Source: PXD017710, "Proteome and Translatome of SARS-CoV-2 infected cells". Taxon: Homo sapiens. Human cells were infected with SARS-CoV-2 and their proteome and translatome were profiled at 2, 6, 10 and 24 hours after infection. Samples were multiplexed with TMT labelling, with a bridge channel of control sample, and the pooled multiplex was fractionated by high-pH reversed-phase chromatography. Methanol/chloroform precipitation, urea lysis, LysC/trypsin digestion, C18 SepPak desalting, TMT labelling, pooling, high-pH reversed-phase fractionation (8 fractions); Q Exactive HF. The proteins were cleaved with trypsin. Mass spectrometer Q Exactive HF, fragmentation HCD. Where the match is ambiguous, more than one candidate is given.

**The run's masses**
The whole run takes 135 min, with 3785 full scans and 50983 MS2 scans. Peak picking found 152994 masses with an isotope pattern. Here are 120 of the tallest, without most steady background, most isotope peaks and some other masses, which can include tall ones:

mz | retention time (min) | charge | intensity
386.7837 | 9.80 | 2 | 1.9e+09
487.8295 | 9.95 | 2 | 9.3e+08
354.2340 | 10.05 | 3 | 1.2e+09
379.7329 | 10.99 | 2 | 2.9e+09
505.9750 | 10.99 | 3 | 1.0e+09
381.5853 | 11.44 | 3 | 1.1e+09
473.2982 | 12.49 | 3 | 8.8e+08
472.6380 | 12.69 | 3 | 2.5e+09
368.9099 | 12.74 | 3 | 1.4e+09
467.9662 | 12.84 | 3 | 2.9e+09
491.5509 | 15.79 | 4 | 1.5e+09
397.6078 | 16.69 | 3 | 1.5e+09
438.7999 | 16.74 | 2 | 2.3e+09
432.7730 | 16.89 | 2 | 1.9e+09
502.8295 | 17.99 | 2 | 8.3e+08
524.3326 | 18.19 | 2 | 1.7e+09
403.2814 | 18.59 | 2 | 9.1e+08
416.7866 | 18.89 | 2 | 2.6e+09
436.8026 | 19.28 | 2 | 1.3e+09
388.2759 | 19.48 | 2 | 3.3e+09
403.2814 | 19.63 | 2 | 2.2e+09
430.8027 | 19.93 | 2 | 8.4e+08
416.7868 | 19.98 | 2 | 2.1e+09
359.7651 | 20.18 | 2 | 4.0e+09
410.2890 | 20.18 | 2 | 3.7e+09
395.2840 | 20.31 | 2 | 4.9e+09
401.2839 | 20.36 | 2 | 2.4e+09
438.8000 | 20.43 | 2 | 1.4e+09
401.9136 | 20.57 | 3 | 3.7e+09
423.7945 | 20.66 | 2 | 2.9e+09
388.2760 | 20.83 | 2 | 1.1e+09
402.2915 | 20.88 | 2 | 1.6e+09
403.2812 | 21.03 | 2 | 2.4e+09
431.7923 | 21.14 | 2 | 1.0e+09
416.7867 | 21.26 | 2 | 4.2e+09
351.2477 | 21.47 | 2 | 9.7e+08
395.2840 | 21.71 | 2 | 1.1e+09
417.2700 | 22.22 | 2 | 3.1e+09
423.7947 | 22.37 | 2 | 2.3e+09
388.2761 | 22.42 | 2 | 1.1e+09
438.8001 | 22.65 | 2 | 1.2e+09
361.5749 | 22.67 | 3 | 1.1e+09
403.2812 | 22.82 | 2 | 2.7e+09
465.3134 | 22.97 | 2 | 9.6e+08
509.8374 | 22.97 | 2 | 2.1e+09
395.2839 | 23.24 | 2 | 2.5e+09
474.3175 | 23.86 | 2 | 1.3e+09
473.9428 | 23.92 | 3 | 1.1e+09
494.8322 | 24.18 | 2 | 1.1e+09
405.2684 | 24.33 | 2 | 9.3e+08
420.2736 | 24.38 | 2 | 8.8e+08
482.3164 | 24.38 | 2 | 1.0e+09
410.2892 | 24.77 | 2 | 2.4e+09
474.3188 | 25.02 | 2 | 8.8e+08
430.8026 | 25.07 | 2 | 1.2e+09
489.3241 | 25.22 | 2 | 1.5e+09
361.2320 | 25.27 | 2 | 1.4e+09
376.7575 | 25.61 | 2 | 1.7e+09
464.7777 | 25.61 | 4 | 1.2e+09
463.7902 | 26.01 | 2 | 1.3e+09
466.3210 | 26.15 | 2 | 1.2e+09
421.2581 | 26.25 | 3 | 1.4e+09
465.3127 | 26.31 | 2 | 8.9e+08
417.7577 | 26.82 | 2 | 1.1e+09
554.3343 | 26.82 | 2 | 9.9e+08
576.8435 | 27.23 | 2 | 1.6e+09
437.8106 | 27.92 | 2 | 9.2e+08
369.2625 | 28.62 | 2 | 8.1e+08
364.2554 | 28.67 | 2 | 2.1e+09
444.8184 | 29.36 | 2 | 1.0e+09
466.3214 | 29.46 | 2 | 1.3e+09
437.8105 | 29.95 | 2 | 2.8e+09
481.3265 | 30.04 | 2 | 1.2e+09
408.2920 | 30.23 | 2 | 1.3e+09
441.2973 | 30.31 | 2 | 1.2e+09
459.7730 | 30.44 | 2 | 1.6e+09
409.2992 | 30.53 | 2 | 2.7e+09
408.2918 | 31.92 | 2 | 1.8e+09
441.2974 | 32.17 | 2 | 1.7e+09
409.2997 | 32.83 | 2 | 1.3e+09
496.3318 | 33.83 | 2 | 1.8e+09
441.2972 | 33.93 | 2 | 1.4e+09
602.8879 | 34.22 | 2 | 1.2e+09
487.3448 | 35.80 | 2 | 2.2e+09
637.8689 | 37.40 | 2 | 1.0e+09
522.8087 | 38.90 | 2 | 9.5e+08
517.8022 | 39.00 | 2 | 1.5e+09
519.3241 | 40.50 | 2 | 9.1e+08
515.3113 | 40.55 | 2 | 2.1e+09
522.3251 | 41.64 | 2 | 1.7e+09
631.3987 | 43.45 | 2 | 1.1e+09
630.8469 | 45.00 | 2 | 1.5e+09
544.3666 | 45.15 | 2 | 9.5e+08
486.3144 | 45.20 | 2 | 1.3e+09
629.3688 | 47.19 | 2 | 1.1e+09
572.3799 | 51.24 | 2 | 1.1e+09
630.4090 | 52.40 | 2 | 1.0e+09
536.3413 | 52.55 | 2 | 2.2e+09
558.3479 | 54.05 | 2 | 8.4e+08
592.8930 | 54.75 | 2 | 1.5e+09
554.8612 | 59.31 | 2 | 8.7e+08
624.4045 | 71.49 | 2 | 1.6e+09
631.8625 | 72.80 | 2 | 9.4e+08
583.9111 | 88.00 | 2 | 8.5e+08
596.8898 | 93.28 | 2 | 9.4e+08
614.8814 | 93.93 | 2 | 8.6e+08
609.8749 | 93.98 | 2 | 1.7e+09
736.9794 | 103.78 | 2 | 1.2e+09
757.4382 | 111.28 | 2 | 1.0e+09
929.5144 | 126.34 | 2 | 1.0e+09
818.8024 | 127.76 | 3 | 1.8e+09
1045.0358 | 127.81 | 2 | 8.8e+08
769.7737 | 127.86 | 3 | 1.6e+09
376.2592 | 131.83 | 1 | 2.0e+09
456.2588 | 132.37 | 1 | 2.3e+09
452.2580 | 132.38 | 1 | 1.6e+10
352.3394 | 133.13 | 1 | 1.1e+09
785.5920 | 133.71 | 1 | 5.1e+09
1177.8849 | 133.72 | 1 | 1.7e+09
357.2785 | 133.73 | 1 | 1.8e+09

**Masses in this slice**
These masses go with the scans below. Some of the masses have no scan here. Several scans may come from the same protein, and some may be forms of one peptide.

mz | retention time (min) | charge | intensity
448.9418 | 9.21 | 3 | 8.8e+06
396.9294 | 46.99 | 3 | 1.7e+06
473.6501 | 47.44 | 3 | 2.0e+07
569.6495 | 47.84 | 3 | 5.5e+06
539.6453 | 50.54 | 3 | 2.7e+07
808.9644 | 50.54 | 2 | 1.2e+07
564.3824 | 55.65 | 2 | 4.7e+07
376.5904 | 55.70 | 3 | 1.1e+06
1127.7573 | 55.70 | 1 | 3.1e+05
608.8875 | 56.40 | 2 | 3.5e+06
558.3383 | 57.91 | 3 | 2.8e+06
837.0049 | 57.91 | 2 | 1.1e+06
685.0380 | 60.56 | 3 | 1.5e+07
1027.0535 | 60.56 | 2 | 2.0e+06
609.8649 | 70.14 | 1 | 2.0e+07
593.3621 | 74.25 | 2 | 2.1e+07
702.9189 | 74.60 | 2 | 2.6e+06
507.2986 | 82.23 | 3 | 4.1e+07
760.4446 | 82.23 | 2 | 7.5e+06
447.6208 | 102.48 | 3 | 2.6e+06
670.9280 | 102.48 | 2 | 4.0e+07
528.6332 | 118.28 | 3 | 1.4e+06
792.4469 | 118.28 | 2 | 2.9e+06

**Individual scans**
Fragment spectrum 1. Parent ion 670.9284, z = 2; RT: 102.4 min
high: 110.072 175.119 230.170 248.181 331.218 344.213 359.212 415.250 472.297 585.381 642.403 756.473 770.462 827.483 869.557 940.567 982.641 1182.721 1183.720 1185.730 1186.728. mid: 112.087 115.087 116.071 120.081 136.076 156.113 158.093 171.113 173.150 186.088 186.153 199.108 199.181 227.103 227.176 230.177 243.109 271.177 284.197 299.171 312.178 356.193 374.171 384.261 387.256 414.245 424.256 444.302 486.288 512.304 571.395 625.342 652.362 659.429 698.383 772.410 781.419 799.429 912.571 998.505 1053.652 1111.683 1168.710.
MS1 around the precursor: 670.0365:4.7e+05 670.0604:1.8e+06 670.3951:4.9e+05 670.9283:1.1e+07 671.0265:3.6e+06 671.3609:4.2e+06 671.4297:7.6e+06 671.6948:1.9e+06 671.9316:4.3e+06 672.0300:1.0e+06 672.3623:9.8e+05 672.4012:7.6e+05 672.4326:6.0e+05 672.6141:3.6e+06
Best match: [TMT6plex]-ELLGQGLLLR
Confidence: 99%
Other possibilities: none in contention
Peak assignments: 175.119 (y1), 571.395 (y5), 756.473 (y7), 869.557 (y8), 982.641 (y9), 359.212 (b1), 472.297 (b2), 585.381 (b3), 642.403 (b4), 770.462 (b5), 827.483 (b6), 940.567 (b7), 1053.652 (b8), 158.093 (y1-NH3), 271.177 (y2-NH3), 384.261 (y3-NH3), 331.218 (a1), 444.302 (a2), 912.571 (a7), 171.113 (internal LG), 186.088 (internal GQ), 199.181 (internal LL-CO), 227.176 (internal LL), 243.109 (internal GQG), 284.197 (internal LLG), 299.171 (internal LGQ), 356.193 (internal LGQG), 112.087 (Imm-R-NH3), 230.170 (intact tag)

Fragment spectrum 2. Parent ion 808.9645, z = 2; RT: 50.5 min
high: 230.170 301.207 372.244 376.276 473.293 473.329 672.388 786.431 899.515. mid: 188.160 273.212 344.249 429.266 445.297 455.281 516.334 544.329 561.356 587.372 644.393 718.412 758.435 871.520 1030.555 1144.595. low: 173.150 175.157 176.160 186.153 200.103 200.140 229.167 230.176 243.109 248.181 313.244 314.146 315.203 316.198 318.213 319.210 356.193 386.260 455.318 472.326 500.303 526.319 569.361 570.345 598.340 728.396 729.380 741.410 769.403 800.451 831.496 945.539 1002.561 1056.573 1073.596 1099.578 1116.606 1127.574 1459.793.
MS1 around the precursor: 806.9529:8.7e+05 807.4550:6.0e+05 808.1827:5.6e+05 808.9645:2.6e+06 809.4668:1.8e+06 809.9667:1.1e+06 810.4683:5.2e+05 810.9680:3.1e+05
Best match: [TMT6plex]-AATAQNIMNPK[TMT6plex]
Confidence: 99%
Other possibilities: none in contention
Peak assignments: 376.276 (y1), 473.329 (y2), 587.372 (y3), 718.412 (y4), 831.496 (y5), 945.539 (y6), 1073.596 (y7), 301.207 (b1), 372.244 (b2), 473.293 (b3), 544.329 (b4), 672.388 (b5), 786.431 (b6), 899.515 (b7), 1030.555 (b8), 1144.595 (b9), 455.318 (y2-H2O), 569.361 (y3-H2O), 570.345 (y3-NH3), 1056.573 (y7-NH3), 455.281 (b3-H2O), 526.319 (b4-H2O), 769.403 (b6-NH3), 1127.574 (b9-NH3), 273.212 (a1), 344.249 (a2), 445.297 (a3), 516.334 (a4), 644.393 (a5), 758.435 (a6), 871.520 (a7), 1002.561 (a8), 1116.606 (a9), 800.451 (precursor-NH3^2), 200.103 (internal AQ), 243.109 (internal QN), 314.146 (internal AQN), 356.193 (internal QNI), 230.170 (intact tag)

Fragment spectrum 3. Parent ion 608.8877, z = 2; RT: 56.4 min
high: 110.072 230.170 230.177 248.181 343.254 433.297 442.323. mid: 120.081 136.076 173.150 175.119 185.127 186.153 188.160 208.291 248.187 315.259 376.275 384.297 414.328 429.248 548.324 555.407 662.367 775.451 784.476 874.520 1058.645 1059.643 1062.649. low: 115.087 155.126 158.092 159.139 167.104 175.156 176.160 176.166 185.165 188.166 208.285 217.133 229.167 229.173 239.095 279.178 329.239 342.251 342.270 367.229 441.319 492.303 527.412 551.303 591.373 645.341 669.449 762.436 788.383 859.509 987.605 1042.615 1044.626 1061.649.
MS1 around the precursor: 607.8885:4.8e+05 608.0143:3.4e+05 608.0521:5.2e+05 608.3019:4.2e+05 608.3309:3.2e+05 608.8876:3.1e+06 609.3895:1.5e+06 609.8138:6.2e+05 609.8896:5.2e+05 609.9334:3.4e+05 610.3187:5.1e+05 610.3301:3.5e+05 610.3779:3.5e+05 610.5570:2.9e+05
Best match: [TMT6plex]-LVINDGK[TMT6plex]
Confidence: 99%
Other possibilities: none in contention
Peak assignments: 376.275 (y1), 433.297 (y2), 548.324 (y3), 662.367 (y4), 775.451 (y5), 874.520 (y6), 343.254 (b1), 442.323 (b2), 555.407 (b3), 669.449 (b4), 784.476 (b5), 645.341 (y4-NH3), 429.248 (y6-NH3^2), 315.259 (a1), 414.328 (a2), 527.412 (a3), 230.170 (intact tag)

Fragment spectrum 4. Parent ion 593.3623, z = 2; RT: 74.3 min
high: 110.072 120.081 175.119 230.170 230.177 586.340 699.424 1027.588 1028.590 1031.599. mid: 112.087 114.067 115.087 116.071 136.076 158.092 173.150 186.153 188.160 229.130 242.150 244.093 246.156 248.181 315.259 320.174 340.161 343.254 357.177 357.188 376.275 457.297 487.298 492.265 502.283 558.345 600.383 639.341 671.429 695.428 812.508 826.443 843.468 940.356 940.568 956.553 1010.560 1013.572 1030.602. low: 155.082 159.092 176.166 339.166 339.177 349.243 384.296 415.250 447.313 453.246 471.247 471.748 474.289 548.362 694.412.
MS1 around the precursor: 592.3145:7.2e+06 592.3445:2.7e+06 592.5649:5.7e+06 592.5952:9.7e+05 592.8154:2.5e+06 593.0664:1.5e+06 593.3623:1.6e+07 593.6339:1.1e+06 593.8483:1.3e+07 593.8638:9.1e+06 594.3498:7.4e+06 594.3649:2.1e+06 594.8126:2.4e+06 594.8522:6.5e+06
Best match: [TMT6plex]-LNEILQAR
Confidence: 99%
Other possibilities: none in contention
Peak assignments: 175.119 (y1), 246.156 (y2), 487.298 (y4), 600.383 (y5), 843.468 (y7), 343.254 (b1), 457.297 (b2), 586.340 (b3), 699.424 (b4), 812.508 (b5), 940.568 (b6), 158.092 (y1-NH3), 229.130 (y2-NH3), 357.188 (y3-NH3), 826.443 (y7-NH3), 315.259 (a1), 558.345 (a3), 671.429 (a4), 339.166 (internal NEI-H2O), 357.177 (internal NEI), 112.087 (Imm-R-NH3), 230.170 (intact tag)

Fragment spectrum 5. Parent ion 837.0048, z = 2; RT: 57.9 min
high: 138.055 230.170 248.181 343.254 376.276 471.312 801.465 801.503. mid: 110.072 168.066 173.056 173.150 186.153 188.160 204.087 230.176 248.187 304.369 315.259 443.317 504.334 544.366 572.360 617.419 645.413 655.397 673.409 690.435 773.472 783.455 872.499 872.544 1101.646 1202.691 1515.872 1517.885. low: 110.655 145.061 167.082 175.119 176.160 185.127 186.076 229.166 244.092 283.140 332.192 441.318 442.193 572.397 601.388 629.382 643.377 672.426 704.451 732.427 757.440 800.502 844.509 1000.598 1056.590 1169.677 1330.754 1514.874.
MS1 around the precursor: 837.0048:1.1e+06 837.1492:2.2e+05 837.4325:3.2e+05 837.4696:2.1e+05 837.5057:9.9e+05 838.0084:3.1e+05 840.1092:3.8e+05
Best match: [TMT6plex]-LQTTQAPSLQK[TMT6plex]
Confidence: 99%
Other possibilities: none in contention
Peak assignments: 376.276 (y1), 504.334 (y2), 617.419 (y3), 704.451 (y4), 801.503 (y5), 872.544 (y6), 1000.598 (y7), 1101.646 (y8), 1202.691 (y9), 1330.754 (y10), 343.254 (b1), 471.312 (b2), 572.360 (b3), 673.409 (b4), 801.465 (b5), 872.499 (b6), 1056.590 (b8), 1169.677 (b9), 655.397 (b4-H2O), 783.455 (b5-H2O), 315.259 (a1), 443.317 (a2), 544.366 (a3), 645.413 (a4), 773.472 (a5), 844.509 (a6), 230.170 (intact tag)

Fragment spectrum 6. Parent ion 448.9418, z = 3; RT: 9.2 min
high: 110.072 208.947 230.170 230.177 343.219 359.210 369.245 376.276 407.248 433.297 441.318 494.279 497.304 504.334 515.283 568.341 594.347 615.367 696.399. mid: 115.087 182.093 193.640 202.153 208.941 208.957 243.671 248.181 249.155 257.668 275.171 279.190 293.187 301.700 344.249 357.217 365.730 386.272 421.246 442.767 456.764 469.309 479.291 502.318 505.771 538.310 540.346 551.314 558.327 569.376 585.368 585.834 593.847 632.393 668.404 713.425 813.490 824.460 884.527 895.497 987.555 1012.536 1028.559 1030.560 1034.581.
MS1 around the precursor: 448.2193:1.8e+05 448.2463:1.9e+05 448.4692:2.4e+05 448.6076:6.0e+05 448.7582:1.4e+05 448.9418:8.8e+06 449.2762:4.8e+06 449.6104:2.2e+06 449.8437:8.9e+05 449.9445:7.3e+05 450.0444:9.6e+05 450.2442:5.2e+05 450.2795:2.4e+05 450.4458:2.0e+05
Best match: [TMT6plex]-RQAQQAGK[TMT6plex]
Confidence: 99%
Other possibilities: none in contention
Peak assignments: 376.276 (y1), 433.297 (y2), 504.334 (y3), 632.393 (y4), 386.272 (b1), 193.640 (b1^2), 257.668 (b2^2), 585.368 (b3), 293.187 (b3^2), 713.425 (b4), 357.217 (b4^2), 421.246 (b5^2), 456.764 (b6^2), 615.367 (y4-NH3), 497.304 (b2-NH3), 249.155 (b2-NH3^2), 568.341 (b3-NH3), 696.399 (b4-NH3), 824.460 (b5-NH3), 895.497 (b6-NH3), 230.170 (intact tag)

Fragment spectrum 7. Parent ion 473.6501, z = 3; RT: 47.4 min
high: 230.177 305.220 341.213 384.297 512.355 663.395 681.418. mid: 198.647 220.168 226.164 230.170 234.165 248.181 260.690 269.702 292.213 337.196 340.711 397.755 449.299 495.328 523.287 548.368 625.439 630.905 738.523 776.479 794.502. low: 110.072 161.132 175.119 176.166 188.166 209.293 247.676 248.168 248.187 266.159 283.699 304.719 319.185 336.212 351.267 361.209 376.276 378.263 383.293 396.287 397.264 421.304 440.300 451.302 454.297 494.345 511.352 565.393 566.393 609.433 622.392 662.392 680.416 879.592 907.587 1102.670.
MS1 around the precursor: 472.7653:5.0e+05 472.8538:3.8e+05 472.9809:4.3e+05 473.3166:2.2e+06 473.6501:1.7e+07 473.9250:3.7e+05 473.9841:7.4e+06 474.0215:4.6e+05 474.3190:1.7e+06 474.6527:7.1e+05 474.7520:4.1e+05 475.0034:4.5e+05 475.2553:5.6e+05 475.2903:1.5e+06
Best match: unidentified

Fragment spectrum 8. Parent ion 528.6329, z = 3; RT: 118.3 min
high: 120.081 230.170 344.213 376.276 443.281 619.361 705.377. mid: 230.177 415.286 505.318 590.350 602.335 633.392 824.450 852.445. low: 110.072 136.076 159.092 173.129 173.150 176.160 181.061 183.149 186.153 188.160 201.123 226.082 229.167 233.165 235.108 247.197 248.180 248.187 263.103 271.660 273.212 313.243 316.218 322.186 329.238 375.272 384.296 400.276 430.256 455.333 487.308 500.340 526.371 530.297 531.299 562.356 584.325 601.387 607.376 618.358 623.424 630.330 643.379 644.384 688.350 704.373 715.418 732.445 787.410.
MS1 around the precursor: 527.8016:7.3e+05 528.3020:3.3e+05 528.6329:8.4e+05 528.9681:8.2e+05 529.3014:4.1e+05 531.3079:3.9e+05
Best match: [TMT6plex]-NVFDFLNEK[TMT6plex]
Confidence: 99%
Other possibilities: none in contention
Peak assignments: 376.276 (y1), 505.318 (y2), 619.361 (y3), 732.445 (y4), 344.213 (b1), 443.281 (b2), 590.350 (b3), 705.377 (b4), 852.445 (b5), 487.308 (y2-H2O), 602.335 (y3-NH3), 715.418 (y4-NH3), 688.350 (b4-NH3), 316.218 (a1), 415.286 (a2), 562.356 (a3), 824.450 (a5), 235.108 (internal FD-CO), 263.103 (internal FD), 120.081 (Imm-F), 230.170 (intact tag)

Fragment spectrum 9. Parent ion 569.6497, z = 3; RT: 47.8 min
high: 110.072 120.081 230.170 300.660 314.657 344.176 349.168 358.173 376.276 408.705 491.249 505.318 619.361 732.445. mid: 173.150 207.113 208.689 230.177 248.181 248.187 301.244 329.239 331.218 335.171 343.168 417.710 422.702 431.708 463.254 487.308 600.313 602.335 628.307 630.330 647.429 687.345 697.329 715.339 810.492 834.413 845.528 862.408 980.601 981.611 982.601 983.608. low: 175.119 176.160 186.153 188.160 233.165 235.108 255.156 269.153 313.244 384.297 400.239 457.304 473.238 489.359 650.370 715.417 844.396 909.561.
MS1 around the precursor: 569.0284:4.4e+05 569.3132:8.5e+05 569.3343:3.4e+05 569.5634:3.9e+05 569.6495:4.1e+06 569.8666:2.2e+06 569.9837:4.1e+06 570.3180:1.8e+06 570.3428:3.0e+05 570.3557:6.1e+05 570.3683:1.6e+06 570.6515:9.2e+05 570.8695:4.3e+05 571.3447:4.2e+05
Best match: [TMT6plex]-TC[Carbamidomethyl]HSFIINEK[TMT6plex]
Confidence: 99%
Other possibilities: none in contention
Peak assignments: 376.276 (y1), 505.318 (y2), 619.361 (y3), 732.445 (y4), 845.528 (y5), 331.218 (b1), 491.249 (b2), 628.307 (b3), 314.657 (b3^2), 715.339 (b4), 358.173 (b4^2), 862.408 (b5), 431.708 (b5^2), 487.308 (y2-H2O), 602.335 (y3-NH3), 715.417 (y4-NH3), 473.238 (b2-H2O), 697.329 (b4-H2O), 349.168 (b4-H2O^2), 844.396 (b5-H2O), 422.702 (b5-H2O^2), 463.254 (a2), 600.313 (a3), 687.345 (a4), 834.413 (a5), 207.113 (internal SF-CO), 235.108 (internal SF), 110.072 (Imm-H), 120.081 (Imm-F), 230.170 (intact tag)

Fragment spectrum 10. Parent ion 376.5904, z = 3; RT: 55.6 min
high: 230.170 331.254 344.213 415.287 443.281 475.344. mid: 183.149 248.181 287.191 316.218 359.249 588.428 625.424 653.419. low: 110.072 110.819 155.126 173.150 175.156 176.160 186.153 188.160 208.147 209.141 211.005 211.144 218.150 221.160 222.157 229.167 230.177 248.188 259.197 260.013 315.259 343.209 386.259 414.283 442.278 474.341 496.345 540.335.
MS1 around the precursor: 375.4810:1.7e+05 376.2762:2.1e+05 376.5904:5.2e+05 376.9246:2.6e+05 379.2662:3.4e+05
Best match: [TMT6plex]-GGVPLVK[TMT6plex]
Confidence: 98%
Other possibilities: none in contention
Peak assignments: 475.344 (y2), 588.428 (y3), 229.167 (y4^3), 287.191 (b1), 344.213 (b2), 443.281 (b3), 540.335 (b4), 653.419 (b5), 359.249 (y1-NH3), 259.197 (a1), 316.218 (a2), 415.287 (a3), 625.424 (a5), 183.149 (internal PL-CO), 211.144 (internal PL), 230.170 (intact tag)

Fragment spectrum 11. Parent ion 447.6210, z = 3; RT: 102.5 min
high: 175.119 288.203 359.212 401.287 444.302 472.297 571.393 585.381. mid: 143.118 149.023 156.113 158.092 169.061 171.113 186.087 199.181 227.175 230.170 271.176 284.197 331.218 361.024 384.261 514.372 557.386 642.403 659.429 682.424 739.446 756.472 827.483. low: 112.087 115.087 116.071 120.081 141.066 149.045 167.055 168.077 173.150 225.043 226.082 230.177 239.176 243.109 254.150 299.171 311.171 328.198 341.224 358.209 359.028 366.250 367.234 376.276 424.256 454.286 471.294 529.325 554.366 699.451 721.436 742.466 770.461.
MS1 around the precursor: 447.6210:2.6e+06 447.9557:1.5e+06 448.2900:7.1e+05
The same neutral mass as scan 1, in a different charge state and at about the same time. Recurring here: scan 1's b2, b3, b4, b5, b6, y1, y5 and y7.
Best match: [TMT6plex]-ELLGQGLLLR
Confidence: 99%
Other possibilities: none in contention
Peak assignments: 175.119 (y1), 288.203 (y2), 401.287 (y3), 514.372 (y4), 571.393 (y5), 699.451 (y6), 756.472 (y7), 359.212 (b1), 472.297 (b2), 585.381 (b3), 642.403 (b4), 770.461 (b5), 827.483 (b6), 158.092 (y1-NH3), 271.176 (y2-NH3), 384.261 (y3-NH3), 554.366 (y5-NH3), 682.424 (y6-NH3), 739.446 (y7-NH3), 454.286 (b2-H2O), 331.218 (a1), 444.302 (a2), 557.386 (a3), 742.466 (a5), 143.118 (internal LG-CO), 171.113 (internal LG), 186.087 (internal GQ), 199.181 (internal LL-CO), 227.175 (internal LL), 243.109 (internal GQG), 284.197 (internal LLG), 299.171 (internal LGQ), 112.087 (Imm-R-NH3), 230.170 (intact tag)

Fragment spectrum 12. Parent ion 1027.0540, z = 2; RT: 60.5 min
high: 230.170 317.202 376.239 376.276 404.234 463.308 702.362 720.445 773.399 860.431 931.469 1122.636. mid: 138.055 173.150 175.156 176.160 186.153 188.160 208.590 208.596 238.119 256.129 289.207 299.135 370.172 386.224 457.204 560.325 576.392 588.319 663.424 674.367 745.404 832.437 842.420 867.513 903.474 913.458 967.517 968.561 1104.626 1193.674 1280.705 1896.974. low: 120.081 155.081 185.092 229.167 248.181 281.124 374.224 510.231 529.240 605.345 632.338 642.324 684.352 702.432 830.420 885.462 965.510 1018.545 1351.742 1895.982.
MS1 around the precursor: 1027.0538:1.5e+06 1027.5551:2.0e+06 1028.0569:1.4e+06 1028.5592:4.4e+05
Best match: [TMT6plex]-SSPSNASAPGTFGSLSK[TMT6plex]
Confidence: 99%
Other possibilities: none in contention
Peak assignments: 376.276 (y1), 463.308 (y2), 576.392 (y3), 663.424 (y4), 720.445 (y5), 867.513 (y6), 968.561 (y7), 1122.636 (y9), 1193.674 (y10), 1280.705 (y11), 1351.742 (y12), 317.202 (b1), 404.234 (b2), 588.319 (b4), 702.362 (b5), 773.399 (b6), 860.431 (b7), 931.469 (b8), 702.432 (y5-H2O), 1104.626 (y9-H2O), 632.338 (y11-NH3^2), 386.224 (b2-H2O), 684.352 (b5-H2O), 842.420 (b7-H2O), 913.458 (b8-H2O), 289.207 (a1), 376.239 (a2), 560.325 (a4), 674.367 (a5), 745.404 (a6), 832.437 (a7), 903.474 (a8), 1018.545 (precursor-NH3^2), 155.081 (internal PG), 185.092 (internal SP), 238.119 (internal SAP-H2O), 256.129 (internal SAP), 281.124 (internal PSN-H2O), 299.135 (internal PSN), 370.172 (internal PSNA), 457.204 (internal PSNAS), 120.081 (Imm-F), 230.170 (intact tag)

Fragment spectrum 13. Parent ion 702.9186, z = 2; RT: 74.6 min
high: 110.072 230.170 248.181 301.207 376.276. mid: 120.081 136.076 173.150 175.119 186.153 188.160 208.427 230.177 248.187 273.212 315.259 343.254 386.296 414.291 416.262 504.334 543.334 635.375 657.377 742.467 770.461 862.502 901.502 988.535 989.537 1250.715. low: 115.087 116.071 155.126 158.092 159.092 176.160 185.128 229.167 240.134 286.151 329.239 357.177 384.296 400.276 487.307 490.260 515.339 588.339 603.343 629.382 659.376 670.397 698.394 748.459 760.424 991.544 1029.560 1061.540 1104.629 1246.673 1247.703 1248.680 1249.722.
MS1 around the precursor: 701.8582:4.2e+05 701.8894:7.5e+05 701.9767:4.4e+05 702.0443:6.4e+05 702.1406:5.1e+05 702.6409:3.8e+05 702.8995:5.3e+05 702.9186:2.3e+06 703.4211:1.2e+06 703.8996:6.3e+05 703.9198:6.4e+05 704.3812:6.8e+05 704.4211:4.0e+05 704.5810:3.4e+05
Best match: [TMT6plex]-AIENLMQK[TMT6plex]
Confidence: 99%
Other possibilities: none in contention
Peak assignments: 376.276 (y1), 504.334 (y2), 635.375 (y3), 748.459 (y4), 862.502 (y5), 991.544 (y6), 1104.629 (y7), 301.207 (b1), 414.291 (b2), 543.334 (b3), 657.377 (b4), 770.461 (b5), 901.502 (b6), 1029.560 (b7), 487.307 (y2-NH3), 273.212 (a1), 386.296 (a2), 515.339 (a3), 629.382 (a4), 742.467 (a5), 357.177 (internal IEN), 230.170 (intact tag)

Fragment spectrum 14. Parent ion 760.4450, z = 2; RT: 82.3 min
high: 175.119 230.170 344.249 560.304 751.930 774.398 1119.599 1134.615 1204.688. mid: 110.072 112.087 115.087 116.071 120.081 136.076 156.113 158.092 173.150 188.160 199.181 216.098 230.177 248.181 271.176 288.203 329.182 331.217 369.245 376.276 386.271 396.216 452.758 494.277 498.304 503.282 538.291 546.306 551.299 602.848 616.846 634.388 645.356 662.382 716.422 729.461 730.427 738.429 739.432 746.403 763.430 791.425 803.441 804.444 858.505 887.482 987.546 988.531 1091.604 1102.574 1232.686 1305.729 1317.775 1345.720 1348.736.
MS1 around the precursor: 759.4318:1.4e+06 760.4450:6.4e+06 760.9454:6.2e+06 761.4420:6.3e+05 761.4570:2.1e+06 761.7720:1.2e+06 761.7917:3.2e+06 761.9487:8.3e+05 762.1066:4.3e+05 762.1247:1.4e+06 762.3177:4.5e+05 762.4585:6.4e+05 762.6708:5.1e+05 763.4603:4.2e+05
Best match: [TMT6plex]-RFEELTNLIR
Confidence: 99%
Other possibilities: none in contention
Peak assignments: 175.119 (y1), 288.203 (y2), 729.461 (y6), 858.505 (y7), 987.546 (y8), 494.277 (y8^2), 1134.615 (y9), 386.271 (b1), 662.382 (b3), 791.425 (b4), 452.758 (b5^2), 503.282 (b6^2), 1119.599 (b7), 560.304 (b7^2), 1232.686 (b8), 616.846 (b8^2), 158.092 (y1-NH3), 271.176 (y2-NH3), 498.304 (y4-NH3), 645.356 (b3-NH3), 774.398 (b4-NH3), 887.482 (b5-NH3), 988.531 (b6-NH3), 1102.574 (b7-NH3), 551.299 (b7-H2O^2), 634.388 (a3), 763.430 (a4), 1091.604 (a7), 1204.688 (a8), 751.930 (precursor-NH3^2), 216.098 (internal TN), 329.182 (internal LTN), 112.087 (Imm-R-NH3), 120.081 (Imm-F), 230.170 (intact tag)

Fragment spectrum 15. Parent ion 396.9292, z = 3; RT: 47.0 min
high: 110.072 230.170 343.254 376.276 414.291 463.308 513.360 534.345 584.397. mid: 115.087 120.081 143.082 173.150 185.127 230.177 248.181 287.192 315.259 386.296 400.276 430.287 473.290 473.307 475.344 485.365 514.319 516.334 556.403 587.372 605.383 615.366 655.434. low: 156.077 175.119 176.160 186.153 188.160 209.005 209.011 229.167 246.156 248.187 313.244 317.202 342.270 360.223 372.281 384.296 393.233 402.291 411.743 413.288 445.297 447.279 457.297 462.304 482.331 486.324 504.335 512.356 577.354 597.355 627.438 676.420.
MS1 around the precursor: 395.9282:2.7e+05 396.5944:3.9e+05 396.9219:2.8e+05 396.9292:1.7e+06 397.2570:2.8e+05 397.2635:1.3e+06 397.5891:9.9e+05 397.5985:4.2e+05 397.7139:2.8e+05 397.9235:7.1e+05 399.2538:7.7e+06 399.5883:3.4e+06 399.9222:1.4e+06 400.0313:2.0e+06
Best match: [TMT6plex]-IAVAAASK[TMT6plex]
Confidence: 90%
Other possibilities: none in contention
Peak assignments: 376.276 (y1), 463.308 (y2), 534.345 (y3), 605.383 (y4), 676.420 (y5), 343.254 (b1), 414.291 (b2), 513.360 (b3), 584.397 (b4), 655.434 (b5), 445.297 (y2-H2O), 516.334 (y3-H2O), 587.372 (y4-H2O), 315.259 (a1), 386.296 (a2), 485.365 (a3), 556.403 (a4), 627.438 (a5), 115.087 (internal AA-CO), 143.082 (internal AA), 230.170 (intact tag)

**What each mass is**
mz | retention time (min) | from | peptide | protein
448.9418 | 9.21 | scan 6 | [TMT6plex]-RQAQQAGK[TMT6plex] | ERH
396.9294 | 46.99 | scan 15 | [TMT6plex]-IAVAAASK[TMT6plex] | -
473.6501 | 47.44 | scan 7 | not assigned | -
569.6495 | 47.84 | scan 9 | [TMT6plex]-TC[Carbamidomethyl]HSFIINEK[TMT6plex] | EIF3CL (or a close relative)
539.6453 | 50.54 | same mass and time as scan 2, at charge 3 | [TMT6plex]-AATAQNIMNPK[TMT6plex] | ANKS4B
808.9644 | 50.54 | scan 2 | [TMT6plex]-AATAQNIMNPK[TMT6plex] | ANKS4B
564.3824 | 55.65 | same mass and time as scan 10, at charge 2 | [TMT6plex]-GGVPLVK[TMT6plex] | EIF3CL (or a close relative)
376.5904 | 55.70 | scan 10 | [TMT6plex]-GGVPLVK[TMT6plex] | EIF3CL (or a close relative)
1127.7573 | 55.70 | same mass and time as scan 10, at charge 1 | [TMT6plex]-GGVPLVK[TMT6plex] | EIF3CL (or a close relative)
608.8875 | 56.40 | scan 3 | [TMT6plex]-LVINDGK[TMT6plex] | HINT2
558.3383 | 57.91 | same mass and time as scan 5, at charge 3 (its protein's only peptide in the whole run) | [TMT6plex]-LQTTQAPSLQK[TMT6plex] | SNX13 (rests on one peptide)
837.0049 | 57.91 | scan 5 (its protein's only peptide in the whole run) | [TMT6plex]-LQTTQAPSLQK[TMT6plex] | SNX13 (rests on one peptide)
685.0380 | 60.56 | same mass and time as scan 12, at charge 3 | [TMT6plex]-SSPSNASAPGTFGSLSK[TMT6plex] | ANKS4B
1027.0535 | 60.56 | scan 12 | [TMT6plex]-SSPSNASAPGTFGSLSK[TMT6plex] | ANKS4B
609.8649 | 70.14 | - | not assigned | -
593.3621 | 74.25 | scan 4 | [TMT6plex]-LNEILQAR | EIF3CL (or a close relative)
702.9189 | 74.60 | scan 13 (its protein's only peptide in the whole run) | [TMT6plex]-AIENLMQK[TMT6plex] | ZNG1E (or a close relative) (rests on one peptide)
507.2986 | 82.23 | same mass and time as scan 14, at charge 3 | [TMT6plex]-RFEELTNLIR | EIF3CL (or a close relative)
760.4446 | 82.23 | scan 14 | [TMT6plex]-RFEELTNLIR | EIF3CL (or a close relative)
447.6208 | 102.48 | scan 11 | [TMT6plex]-ELLGQGLLLR | EIF3CL (or a close relative)
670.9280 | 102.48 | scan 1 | [TMT6plex]-ELLGQGLLLR | EIF3CL (or a close relative)
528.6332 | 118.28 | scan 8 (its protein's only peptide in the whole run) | [TMT6plex]-NVFDFLNEK[TMT6plex] | ZGPAT (rests on one peptide)
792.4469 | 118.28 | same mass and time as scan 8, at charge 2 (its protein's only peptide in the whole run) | [TMT6plex]-NVFDFLNEK[TMT6plex] | ZGPAT (rests on one peptide)

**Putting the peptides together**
- Scans 1, 4, 9, 10, 11 and 14: 5 peptides of Eukaryotic translation initiation factor 3 subunit C-like protein (EIF3CL, B5ME19). These scans cover residues 56-65, 307-313, 334-341, 645-654 and 752-761 of its 914 residues. Each could also come from a close relative.
- Scans 2 and 12: 2 peptides of Ankyrin repeat and SAM domain-containing protein 4B (ANKS4B, Q8N8V4). These scans cover residues 120-130 and 183-199 of its 417 residues.